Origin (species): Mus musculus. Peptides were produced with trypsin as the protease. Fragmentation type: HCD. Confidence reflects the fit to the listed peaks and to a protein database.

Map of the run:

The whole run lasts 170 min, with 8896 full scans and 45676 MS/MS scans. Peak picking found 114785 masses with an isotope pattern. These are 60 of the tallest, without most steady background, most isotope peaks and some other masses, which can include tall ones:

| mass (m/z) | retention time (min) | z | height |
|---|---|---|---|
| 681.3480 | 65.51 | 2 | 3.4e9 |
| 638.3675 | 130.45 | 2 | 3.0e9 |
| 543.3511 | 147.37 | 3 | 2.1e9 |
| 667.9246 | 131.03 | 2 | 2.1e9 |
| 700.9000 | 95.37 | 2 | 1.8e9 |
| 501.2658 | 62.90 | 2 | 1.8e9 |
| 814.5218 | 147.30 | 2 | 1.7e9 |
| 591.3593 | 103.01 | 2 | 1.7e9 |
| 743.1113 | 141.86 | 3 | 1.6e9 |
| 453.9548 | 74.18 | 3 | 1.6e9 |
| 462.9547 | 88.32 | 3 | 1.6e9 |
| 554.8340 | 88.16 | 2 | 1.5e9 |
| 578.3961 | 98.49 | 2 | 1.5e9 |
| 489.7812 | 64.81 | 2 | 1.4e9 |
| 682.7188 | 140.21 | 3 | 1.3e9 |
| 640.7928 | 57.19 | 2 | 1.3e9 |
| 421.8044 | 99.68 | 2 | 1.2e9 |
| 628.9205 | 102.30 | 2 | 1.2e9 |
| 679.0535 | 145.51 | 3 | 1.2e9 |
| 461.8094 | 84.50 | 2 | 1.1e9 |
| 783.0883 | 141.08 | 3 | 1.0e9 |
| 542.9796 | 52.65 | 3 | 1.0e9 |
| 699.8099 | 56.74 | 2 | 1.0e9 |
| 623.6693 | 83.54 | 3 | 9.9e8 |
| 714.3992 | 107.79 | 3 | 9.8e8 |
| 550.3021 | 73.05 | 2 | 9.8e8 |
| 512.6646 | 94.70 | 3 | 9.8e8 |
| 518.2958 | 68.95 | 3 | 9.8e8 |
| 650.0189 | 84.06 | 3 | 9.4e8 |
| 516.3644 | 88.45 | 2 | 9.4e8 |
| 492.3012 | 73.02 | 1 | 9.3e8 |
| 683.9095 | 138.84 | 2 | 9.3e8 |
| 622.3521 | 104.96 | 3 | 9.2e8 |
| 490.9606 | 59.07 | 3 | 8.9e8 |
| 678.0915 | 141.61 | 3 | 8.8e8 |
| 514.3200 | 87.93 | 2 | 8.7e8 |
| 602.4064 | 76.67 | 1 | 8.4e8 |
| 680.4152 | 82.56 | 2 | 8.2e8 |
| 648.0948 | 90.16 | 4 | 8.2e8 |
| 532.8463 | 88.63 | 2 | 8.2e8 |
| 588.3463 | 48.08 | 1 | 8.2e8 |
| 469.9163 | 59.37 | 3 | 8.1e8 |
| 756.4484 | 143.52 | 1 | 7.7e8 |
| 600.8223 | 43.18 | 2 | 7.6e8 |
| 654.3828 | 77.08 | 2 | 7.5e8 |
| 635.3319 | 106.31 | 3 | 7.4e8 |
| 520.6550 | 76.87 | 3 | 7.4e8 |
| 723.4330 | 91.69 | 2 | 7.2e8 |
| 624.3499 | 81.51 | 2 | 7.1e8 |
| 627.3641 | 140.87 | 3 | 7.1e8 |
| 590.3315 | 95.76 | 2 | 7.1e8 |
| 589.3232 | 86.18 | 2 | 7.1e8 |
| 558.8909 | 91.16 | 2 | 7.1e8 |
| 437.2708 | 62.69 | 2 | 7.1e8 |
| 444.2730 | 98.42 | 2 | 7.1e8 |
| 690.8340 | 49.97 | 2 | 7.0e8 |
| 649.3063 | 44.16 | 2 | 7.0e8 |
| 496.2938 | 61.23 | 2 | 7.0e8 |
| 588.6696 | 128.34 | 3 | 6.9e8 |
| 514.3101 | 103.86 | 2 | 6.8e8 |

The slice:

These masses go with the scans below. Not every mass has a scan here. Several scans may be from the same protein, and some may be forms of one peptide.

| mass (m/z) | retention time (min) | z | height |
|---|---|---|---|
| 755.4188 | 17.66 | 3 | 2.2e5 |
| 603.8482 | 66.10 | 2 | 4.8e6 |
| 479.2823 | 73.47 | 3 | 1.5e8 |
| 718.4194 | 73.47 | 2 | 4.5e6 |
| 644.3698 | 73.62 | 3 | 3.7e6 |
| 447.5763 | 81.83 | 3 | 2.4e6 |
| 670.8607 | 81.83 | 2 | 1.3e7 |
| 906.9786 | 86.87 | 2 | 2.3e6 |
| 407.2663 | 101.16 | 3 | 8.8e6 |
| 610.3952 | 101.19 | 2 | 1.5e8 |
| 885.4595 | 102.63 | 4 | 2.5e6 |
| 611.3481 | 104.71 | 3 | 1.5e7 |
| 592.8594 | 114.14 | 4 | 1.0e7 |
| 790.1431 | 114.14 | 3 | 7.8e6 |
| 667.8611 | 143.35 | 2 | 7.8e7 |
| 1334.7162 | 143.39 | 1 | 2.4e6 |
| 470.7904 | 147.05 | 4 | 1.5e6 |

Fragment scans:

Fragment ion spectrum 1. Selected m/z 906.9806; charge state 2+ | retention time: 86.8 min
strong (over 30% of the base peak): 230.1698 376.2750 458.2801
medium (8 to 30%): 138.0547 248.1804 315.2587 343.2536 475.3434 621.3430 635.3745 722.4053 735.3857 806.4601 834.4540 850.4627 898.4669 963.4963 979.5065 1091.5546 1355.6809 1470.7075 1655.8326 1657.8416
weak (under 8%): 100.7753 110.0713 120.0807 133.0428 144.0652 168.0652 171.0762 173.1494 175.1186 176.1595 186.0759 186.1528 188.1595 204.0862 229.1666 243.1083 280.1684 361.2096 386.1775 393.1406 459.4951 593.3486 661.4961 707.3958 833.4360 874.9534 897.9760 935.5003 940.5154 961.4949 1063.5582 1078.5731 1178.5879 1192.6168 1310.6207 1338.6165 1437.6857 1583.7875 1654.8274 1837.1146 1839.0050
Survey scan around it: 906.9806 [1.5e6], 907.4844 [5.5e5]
Proposed peptide: [TMT6plex]-IDYNVEQSC[Carbamidomethyl]VK[TMT6plex] (confident, 99%)
Protein: Syntaxin-16 (Stx16, Q8BVI5)
Fragment assignments:
ion	m/z
immonium C(cam)	133.0428
cleaved tag	230.1698
a1+	315.2587
b1+	343.2536
y1+	376.2750
int. DYN	393.1406
b2+	458.2801
y2+	475.3434
a3+	593.3486
b3+	621.3430
y3+	635.3745
a4+	707.3958
y4+	722.4053
b4+	735.3857
a5+	806.4601
y5-NH3+	833.4360
b5+	834.4540
y5+	850.4627
p-H2O++	897.9760
p-NH3++	898.4669
a6+	935.5003
y6-H2O+	961.4949
b6+	963.4963
y6+	979.5065
a7+	1063.5582
y7+	1078.5731
b7+	1091.5546
b8+	1178.5879
y8+	1192.6168
a9+	1310.6207
b9+	1338.6165
y9+	1355.6809
b10+	1437.6857
y10+	1470.7075

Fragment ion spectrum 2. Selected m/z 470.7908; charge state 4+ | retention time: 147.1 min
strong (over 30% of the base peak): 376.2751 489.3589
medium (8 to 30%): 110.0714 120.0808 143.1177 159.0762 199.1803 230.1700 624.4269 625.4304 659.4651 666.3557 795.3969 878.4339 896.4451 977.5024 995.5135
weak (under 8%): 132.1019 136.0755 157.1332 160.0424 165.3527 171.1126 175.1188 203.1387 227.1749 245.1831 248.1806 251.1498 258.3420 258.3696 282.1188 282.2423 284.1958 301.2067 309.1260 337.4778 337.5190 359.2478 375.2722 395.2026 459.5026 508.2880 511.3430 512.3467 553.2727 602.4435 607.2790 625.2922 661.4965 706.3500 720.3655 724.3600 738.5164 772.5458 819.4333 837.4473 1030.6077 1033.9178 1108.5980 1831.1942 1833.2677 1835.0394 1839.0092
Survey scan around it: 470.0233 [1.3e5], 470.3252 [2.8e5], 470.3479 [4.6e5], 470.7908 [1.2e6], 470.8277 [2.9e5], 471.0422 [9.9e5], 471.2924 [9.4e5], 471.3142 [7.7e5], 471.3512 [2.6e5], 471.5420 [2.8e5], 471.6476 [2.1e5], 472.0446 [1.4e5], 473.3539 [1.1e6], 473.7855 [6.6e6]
Proposed peptide: SALSGHLETVILGLLK[TMT6plex] (confident, 99%)
Protein: Annexin A2 (Anxa2, P07356)
Fragment assignments:
ion	m/z
immonium H	110.0714
int. LG-CO	143.1177
b2+	159.0762
int. LG	171.1126
int. IL-CO	199.1803
int. IL	227.1749
cleaved tag	230.1700
y2++	245.1831
int. HL	251.1498
int. SGH	282.1188
int. ILG	284.1958
y1-NH3+	359.2478
y1+	376.2751
int. LSGH	395.2026
y2+	489.3589
b6+	553.2727
y3+	602.4435
y4+	659.4651
b7+	666.3557
y5+	772.5458
b8+	795.3969
b9-H2O+	878.4339
b9+	896.4451
b10-H2O+	977.5024
b10+	995.5135
b11+	1108.5980

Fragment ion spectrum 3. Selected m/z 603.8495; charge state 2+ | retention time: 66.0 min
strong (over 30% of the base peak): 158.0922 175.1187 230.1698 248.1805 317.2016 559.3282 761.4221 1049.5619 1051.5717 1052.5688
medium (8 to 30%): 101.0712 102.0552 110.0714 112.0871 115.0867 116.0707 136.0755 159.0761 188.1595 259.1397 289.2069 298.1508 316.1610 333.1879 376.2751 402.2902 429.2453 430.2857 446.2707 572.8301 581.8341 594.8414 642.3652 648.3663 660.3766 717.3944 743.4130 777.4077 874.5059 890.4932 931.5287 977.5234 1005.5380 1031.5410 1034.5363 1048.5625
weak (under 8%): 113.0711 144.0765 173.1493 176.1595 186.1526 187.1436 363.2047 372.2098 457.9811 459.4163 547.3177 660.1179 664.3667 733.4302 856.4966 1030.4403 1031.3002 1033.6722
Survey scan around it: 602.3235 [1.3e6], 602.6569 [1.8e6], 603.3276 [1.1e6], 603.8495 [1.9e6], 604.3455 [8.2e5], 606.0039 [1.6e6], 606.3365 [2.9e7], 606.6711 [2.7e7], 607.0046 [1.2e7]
Proposed peptide: [TMT6plex]-SIETTLGTR (confident, 99%)
Protein: AarF domain-containing protein kinase 1 (Adck1, Q9D0L4)
Fragment assignments:
ion	m/z
immonium E	102.0552
immonium R-NH3	112.0871
y1-NH3+	158.0922
int. GT	159.0761
y1+	175.1187
cleaved tag	230.1698
y2-NH3+	259.1397
a1+	289.2069
y3-NH3+	316.1610
b1+	317.2016
y3+	333.1879
a2+	402.2902
y4-NH3+	429.2453
b2+	430.2857
y4+	446.2707
y5+	547.3177
b3+	559.3282
p-H2O++	594.8414
b4-H2O+	642.3652
y6+	648.3663
b4+	660.3766
a5+	733.4302
b5-H2O+	743.4130
b5+	761.4221
y7+	777.4077
b6-H2O+	856.4966
b6+	874.5059
y8+	890.4932
b7+	931.5287

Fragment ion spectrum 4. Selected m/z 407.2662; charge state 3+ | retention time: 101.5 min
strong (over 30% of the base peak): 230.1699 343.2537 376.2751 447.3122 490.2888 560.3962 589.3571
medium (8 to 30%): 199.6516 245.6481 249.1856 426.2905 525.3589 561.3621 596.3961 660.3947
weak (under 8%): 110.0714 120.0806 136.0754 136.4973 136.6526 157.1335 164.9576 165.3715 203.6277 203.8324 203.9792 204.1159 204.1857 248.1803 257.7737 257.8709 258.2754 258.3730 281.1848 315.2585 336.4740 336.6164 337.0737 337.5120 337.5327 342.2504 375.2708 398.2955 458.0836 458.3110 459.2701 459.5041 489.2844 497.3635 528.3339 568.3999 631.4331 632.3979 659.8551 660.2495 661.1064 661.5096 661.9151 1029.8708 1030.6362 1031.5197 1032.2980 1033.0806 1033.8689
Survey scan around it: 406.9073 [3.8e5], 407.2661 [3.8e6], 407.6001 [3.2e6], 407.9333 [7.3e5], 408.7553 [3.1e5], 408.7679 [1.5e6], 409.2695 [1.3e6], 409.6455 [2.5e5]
Proposed peptide: [TMT6plex]-LM[Oxidation]VALAK[TMT6plex] (confident, 99%)
Protein: Annexin A2 (Anxa2, P07356)
Fragment assignments:
ion	m/z
cleaved tag	230.1699
a1+	315.2585
b1+	343.2537
y1+	376.2751
b2-CH4SO+	426.2905
y2+	447.3122
b2+	490.2888
b3-CH4SO+	525.3589
y3+	560.3962
a3+	561.3621
b3+	589.3571
b4-CH4SO+	596.3961
y4+	631.4331
a4+	632.3979
b4+	660.3947

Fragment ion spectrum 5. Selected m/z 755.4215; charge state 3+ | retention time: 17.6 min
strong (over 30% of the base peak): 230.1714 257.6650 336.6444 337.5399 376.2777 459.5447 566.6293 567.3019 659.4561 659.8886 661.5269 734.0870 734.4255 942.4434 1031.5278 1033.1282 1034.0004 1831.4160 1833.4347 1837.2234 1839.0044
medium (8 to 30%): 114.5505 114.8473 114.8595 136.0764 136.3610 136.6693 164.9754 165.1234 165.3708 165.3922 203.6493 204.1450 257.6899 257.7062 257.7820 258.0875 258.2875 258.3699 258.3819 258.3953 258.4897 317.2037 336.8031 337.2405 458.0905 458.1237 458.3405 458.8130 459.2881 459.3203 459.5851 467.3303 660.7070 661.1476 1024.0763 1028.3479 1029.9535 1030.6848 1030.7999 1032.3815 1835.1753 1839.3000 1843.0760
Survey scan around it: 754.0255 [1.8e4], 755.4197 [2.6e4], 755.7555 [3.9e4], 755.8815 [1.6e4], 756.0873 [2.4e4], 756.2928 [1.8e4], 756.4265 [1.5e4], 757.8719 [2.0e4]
Proposed peptide: [TMT6plex]-SYSPYDM[Oxidation]LESIK[TMT6plex]K[TMT6plex] (tentative, 45%)
Protein: Annexin A2 (Anxa2, P07356), if the peptide is right
Fragment assignments:
ion	m/z
immonium Y	136.0764
cleaved tag	230.1714
b1+	317.2037
y1+	376.2777
y4-NH3++	458.8130
y4++	467.3303
b3+	567.3019
p-CH4SO+++	734.0870
p-CH4SO+++ M+1	734.4255
b6+	942.4434

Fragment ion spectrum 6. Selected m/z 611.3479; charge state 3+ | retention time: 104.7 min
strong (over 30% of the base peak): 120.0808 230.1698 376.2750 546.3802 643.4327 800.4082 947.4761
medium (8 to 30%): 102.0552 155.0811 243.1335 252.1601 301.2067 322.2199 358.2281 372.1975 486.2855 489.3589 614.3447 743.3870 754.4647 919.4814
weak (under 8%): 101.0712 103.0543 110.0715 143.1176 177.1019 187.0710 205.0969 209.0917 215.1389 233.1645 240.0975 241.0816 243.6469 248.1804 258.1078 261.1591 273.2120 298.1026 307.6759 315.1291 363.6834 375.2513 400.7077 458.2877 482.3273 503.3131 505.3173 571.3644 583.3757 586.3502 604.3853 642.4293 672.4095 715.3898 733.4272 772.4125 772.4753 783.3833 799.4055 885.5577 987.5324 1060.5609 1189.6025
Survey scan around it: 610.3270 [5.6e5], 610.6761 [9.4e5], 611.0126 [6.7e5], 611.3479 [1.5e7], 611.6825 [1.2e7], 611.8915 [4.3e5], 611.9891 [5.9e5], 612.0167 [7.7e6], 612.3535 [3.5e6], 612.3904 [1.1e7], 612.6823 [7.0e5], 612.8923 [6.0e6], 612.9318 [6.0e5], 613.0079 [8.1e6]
Proposed peptide: [TMT6plex]-AGQQEGFLEPGLK[TMT6plex] (confident, 99%)
Protein: Transport and Golgi organization protein 1 homolog (Mia3, Q8BI84)
Fragment assignments:
ion	m/z
immonium Q	101.0712
immonium E	102.0552
immonium F	120.0808
int. PG	155.0811
int. GF-CO	177.1019
int. EG	187.0710
int. GF	205.0969
int. LE-CO	215.1389
cleaved tag	230.1698
int. FL-CO	233.1645
int. QE-H2O	240.0975
int. LE	243.1335
int. QE	258.1078
int. FL	261.1591
a1+	273.2120
b1+	301.2067
int. QEG	315.1291
y4++	322.2199
b2+	358.2281
y1+	376.2750
a3+	458.2877
b3+	486.2855
y2+	489.3589
y3+	546.3802
a4+	586.3502
b4+	614.3447
y4+	643.4327
a5+	715.3898
b5+	743.3870
y5-H2O+	754.4647
a6+	772.4125
y5+	772.4753
b6-NH3+	783.3833
b6+	800.4082
y6+	885.5577
a7+	919.4814
b7+	947.4761
b8+	1060.5609
b9+	1189.6025

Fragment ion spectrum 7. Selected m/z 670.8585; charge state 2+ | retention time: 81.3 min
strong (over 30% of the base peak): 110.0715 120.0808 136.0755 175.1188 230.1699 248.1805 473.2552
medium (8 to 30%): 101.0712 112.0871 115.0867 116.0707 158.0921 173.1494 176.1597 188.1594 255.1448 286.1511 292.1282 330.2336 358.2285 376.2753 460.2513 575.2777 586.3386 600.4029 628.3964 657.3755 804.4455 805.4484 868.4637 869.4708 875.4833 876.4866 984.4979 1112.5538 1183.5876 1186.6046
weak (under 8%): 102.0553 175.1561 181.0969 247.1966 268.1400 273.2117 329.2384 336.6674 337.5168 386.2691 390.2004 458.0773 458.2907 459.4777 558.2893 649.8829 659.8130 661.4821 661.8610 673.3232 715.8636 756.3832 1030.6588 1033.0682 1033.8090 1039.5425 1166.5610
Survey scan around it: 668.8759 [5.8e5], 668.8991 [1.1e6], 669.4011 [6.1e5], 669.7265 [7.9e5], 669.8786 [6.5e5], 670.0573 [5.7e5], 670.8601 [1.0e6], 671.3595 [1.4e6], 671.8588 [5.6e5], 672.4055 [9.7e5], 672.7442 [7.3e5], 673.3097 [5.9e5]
Proposed peptide: [TMT6plex]-QDIAFAYQR (confident, 99%)
Protein: Annexin A2 (Anxa2, P07356)
Fragment assignments:
ion	m/z
immonium Q	101.0712
immonium R-NH3	112.0871
immonium F	120.0808
immonium Y	136.0755
y1-NH3+	158.0921
y1+	175.1188
cleaved tag	230.1699
y2-NH3+	286.1511
a1+	330.2336
b1+	358.2285
b2+	473.2552
b3+	586.3386
b4+	657.3755
p-H2O++	661.8610
b5+	804.4455
y7+	868.4637
b6+	875.4833

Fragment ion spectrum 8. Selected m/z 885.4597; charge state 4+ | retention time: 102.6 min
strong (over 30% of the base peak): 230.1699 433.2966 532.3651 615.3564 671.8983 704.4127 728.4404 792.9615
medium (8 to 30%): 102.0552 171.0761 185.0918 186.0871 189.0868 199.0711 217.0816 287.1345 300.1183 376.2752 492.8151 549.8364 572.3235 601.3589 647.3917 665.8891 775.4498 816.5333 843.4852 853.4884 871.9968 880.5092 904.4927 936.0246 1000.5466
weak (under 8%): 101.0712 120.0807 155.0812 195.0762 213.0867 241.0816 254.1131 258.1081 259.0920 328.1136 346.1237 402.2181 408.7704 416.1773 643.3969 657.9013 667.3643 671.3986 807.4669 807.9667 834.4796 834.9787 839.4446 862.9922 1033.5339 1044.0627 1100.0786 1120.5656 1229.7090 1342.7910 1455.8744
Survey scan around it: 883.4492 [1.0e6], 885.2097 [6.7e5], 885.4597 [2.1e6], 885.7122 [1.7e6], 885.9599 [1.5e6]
Proposed peptide: [TMT6plex]-TK[TMT6plex]QPANMILETGQESETTSEEAGDVGK[TMT6plex] picked at isotope +1 (confident, 99%)
Protein: Transport and Golgi organization protein 1 homolog (Mia3, Q8BI84)
Fragment assignments:
ion	m/z
immonium Q	101.0712
immonium E	102.0552
int. TS-H2O	171.0761
int. AN	186.0871
int. TS	189.0868
int. ES-H2O	199.0711
int. ES	217.0816
cleaved tag	230.1699
int. EE-H2O	241.0816
int. QE	258.1081
int. EE	259.0920
int. TGQ	287.1345
int. ESE-H2O	328.1136
int. ESE	346.1237
y1+	376.2752
b3++	408.7704
int. ETGQ	416.1773
y2+	433.2966
b5++	492.8151
y3+	532.3651
b6++	549.8364
b7++	615.3564
y4+	647.3917
b8++	671.8983
y5+	704.4127
b9++	728.4404
y6+	775.4498
b10++	792.9615
b3+	816.5333
b11-H2O++	834.4796
b11-NH3++	834.9787
b11++	843.4852
b12-H2O++	862.9922
b12++	871.9968
y7+	904.4927
b13++	936.0246
b14++	1000.5466
y8+	1033.5339
b15++	1044.0627
b16-NH3++	1100.0786
y9+	1120.5656
b7+	1229.7090
b8+	1342.7910
b9+	1455.8744

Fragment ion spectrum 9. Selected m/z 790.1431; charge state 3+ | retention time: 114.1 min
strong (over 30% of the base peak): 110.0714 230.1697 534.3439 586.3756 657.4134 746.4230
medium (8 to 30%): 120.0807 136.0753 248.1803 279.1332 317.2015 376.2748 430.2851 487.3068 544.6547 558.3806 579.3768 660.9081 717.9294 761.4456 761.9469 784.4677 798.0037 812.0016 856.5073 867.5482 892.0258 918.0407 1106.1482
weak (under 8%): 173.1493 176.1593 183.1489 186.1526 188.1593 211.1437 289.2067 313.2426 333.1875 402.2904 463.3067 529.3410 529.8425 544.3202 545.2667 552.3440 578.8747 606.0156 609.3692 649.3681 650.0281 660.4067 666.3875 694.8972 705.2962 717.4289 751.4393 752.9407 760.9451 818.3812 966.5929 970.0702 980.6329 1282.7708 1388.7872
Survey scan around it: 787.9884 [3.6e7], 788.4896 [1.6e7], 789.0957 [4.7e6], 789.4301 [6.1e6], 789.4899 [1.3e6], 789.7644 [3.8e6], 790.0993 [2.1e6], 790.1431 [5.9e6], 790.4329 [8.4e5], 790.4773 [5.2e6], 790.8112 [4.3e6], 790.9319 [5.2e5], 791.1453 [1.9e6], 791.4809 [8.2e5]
Proposed peptide: [TMT6plex]-SLGVAPLLGNNK[TMT6plex]PDASK[TMT6plex] (confident, 99%)
Protein: Transport and Golgi organization protein 1 homolog (Mia3, Q8BI84)
Fragment assignments:
ion	m/z
int. PL-CO	183.1489
int. PL	211.1437
cleaved tag	230.1697
a1+	289.2067
b1+	317.2015
y1+	376.2748
a2+	402.2904
b2+	430.2851
y2+	463.3067
b3+	487.3068
y3+	534.3439
y6++	552.3440
a4+	558.3806
b4+	586.3756
y7++	609.3692
y4+	649.3681
b5+	657.4134
y8++	666.3875
y9++	694.8972
y5+	746.4230
y10++	751.4393
p-NH3+++	784.4677
b12++	812.0016
y12++	856.5073
b7+	867.5482
y13++	892.0258
b14++	918.0407
y15++	970.0702
b8+	980.6329
y9+	1388.7872

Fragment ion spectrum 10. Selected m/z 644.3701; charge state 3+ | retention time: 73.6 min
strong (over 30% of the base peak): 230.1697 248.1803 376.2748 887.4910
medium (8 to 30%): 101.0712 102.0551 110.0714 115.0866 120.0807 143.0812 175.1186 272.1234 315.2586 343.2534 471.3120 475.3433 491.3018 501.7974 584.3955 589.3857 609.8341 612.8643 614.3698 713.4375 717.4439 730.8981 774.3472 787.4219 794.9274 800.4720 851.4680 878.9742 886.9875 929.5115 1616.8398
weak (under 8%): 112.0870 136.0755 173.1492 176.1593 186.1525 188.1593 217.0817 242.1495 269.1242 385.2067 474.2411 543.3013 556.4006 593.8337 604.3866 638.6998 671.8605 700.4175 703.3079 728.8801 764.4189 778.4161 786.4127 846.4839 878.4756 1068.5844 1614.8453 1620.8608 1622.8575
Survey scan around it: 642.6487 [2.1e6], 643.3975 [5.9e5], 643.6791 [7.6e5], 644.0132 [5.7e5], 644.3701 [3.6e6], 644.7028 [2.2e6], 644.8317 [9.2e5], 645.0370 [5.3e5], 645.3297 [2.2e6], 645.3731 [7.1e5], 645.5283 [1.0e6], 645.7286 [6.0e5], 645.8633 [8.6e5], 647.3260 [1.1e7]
Proposed peptide: [TMT6plex]-LQLESEREQNVK[TMT6plex] (confident, 99%)
Protein: Transport and Golgi organization protein 1 homolog (Mia3, Q8BI84)
Fragment assignments:
ion	m/z
immonium Q	101.0712
immonium E	102.0551
immonium R-NH3	112.0870
cleaved tag	230.1697
a1+	315.2586
b1+	343.2534
y1+	376.2748
b2+	471.3120
y2+	475.3433
y6++	501.7974
a3+	556.4006
b3+	584.3955
y3+	589.3857
y8++	609.8341
b9++	671.8605
y4-NH3+	700.4175
b4+	713.4375
y4+	717.4439
b10++	728.8801
y10++	730.8981
b11++	778.4161
y11-NH3++	786.4127
y11++	794.9274
b5+	800.4720
y5+	846.4839
b6+	929.5115
b7-NH3+	1068.5844

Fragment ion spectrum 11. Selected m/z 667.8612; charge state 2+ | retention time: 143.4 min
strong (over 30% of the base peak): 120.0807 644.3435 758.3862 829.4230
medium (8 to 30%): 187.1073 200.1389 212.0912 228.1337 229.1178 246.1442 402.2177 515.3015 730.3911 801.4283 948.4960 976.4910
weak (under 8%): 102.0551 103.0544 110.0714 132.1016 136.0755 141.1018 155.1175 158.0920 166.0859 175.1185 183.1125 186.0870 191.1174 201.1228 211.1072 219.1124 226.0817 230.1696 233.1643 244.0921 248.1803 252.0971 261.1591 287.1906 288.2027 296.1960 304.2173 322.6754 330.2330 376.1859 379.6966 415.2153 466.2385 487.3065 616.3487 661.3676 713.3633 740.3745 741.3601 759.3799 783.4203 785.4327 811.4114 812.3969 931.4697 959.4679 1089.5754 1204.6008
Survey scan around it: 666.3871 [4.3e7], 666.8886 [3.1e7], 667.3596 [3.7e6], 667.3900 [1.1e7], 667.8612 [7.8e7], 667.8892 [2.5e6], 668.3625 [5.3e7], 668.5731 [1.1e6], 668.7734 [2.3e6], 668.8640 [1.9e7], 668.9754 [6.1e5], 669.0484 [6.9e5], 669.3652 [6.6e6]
Proposed peptide: [TMT6plex]-GDLENAFLNL (confident, 99%)
Protein: Annexin A2 (Anxa2, P07356)
Fragment assignments:
ion	m/z
immonium E	102.0551
immonium F	120.0807
y1+	132.1016
int. NA-CO	158.0920
int. NA	186.0870
int. AF-CO	191.1174
int. AF	219.1124
int. EN-H2O	226.0817
y2-H2O+	228.1337
y2-NH3+	229.1178
cleaved tag	230.1696
int. FL-CO	233.1643
int. EN	244.0921
y2+	246.1442
int. FL	261.1591
b1+	287.1906
b2+	402.2177
a3+	487.3065
b3+	515.3015
a4+	616.3487
b4+	644.3435
a5+	730.3911
b5-H2O+	740.3745
b5-NH3+	741.3601
b5+	758.3862
a6+	801.4283
b6-H2O+	811.4114
b6-NH3+	812.3969
b6+	829.4230
a7+	948.4960
b7-NH3+	959.4679
b7+	976.4910
b8+	1089.5754

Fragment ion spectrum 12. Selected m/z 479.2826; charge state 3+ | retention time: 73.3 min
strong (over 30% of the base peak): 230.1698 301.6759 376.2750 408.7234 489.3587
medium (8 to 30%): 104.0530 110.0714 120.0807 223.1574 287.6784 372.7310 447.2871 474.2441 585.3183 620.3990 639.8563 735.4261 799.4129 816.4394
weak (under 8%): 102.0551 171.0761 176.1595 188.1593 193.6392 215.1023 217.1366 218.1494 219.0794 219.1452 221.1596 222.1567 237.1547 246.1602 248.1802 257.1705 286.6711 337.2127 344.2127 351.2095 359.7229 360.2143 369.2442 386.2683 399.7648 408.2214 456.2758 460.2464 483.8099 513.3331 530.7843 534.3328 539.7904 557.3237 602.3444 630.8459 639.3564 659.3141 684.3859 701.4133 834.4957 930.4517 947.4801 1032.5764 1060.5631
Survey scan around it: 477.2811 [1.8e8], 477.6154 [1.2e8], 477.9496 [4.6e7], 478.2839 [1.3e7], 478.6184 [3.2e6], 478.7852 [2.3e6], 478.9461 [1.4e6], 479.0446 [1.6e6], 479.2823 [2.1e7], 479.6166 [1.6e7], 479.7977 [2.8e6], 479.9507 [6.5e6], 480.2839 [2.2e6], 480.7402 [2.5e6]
Proposed peptide: [TMT6plex]-RSEVDMLK[TMT6plex] (confident, 99%)
Protein: Annexin A2 (Anxa2, P07356)
Fragment assignments:
ion	m/z
immonium E	102.0551
immonium M	104.0530
b1++	193.6392
int. VD	215.1023
cleaved tag	230.1698
b2++	237.1547
b3++	301.6759
b4++	351.2095
y1+	376.2750
b1+	386.2683
b5++	408.7234
b2-NH3+	456.2758
b6++	474.2441
y2+	489.3587
b7++	530.7843
b3-NH3+	585.3183
b3+	602.3444
y3+	620.3990
b4-NH3+	684.3859
b4+	701.4133
y4+	735.4261
b5-NH3+	799.4129
b5+	816.4394
y5+	834.4957
b6-NH3+	930.4517
b6+	947.4801
b7+	1060.5631

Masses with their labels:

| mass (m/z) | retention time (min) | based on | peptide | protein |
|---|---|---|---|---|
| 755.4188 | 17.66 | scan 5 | [TMT6plex]-SYSPYDM[Oxidation]LESIK[TMT6plex]K[TMT6plex] (only a guess) | Anxa2, if the peptide is right |
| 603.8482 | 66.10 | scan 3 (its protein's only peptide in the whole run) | [TMT6plex]-SIETTLGTR | Adck1 (rests on one peptide) |
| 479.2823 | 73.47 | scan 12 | [TMT6plex]-RSEVDMLK[TMT6plex] | Anxa2 |
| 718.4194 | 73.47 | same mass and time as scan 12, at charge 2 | [TMT6plex]-RSEVDMLK[TMT6plex] | Anxa2 |
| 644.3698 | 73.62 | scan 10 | [TMT6plex]-LQLESEREQNVK[TMT6plex] | Mia3 |
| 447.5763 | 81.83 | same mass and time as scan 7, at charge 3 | [TMT6plex]-QDIAFAYQR | Anxa2 |
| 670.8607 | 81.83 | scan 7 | [TMT6plex]-QDIAFAYQR | Anxa2 |
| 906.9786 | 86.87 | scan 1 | [TMT6plex]-IDYNVEQSC[Carbamidomethyl]VK[TMT6plex] | Stx16 |
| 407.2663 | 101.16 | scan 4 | [TMT6plex]-LM[Oxidation]VALAK[TMT6plex] | Anxa2 |
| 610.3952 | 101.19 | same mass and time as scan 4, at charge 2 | [TMT6plex]-LM[Oxidation]VALAK[TMT6plex] | Anxa2 |
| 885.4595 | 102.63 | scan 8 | [TMT6plex]-TK[TMT6plex]QPANMILETGQESETTSEEAGDVGK[TMT6plex] picked at isotope +1 | Mia3 |
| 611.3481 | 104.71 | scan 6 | [TMT6plex]-AGQQEGFLEPGLK[TMT6plex] | Mia3 |
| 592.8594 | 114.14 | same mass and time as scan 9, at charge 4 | [TMT6plex]-SLGVAPLLGNNK[TMT6plex]PDASK[TMT6plex] | Mia3 |
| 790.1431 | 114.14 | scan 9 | [TMT6plex]-SLGVAPLLGNNK[TMT6plex]PDASK[TMT6plex] | Mia3 |
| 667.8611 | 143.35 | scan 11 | [TMT6plex]-GDLENAFLNL | Anxa2 |
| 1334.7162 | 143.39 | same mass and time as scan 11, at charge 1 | [TMT6plex]-GDLENAFLNL | Anxa2 |
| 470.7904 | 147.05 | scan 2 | SALSGHLETVILGLLK[TMT6plex] | Anxa2 |

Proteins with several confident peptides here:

- Scans 2, 4, 7, 11 and 12: 5 peptides of Annexin A2 (Anxa2, P07356). These scans cover residues 69-77, 89-104, 170-176, 250-259 and 295-302 of its 339 residues. Scan 5 may belong here too.
- Scans 6, 8, 9 and 10: 4 peptides of Transport and Golgi organization protein 1 homolog (Mia3, Q8BI84). These scans cover residues 559-575, 590-602, 754-780 and 1315-1326 of its 1930 residues.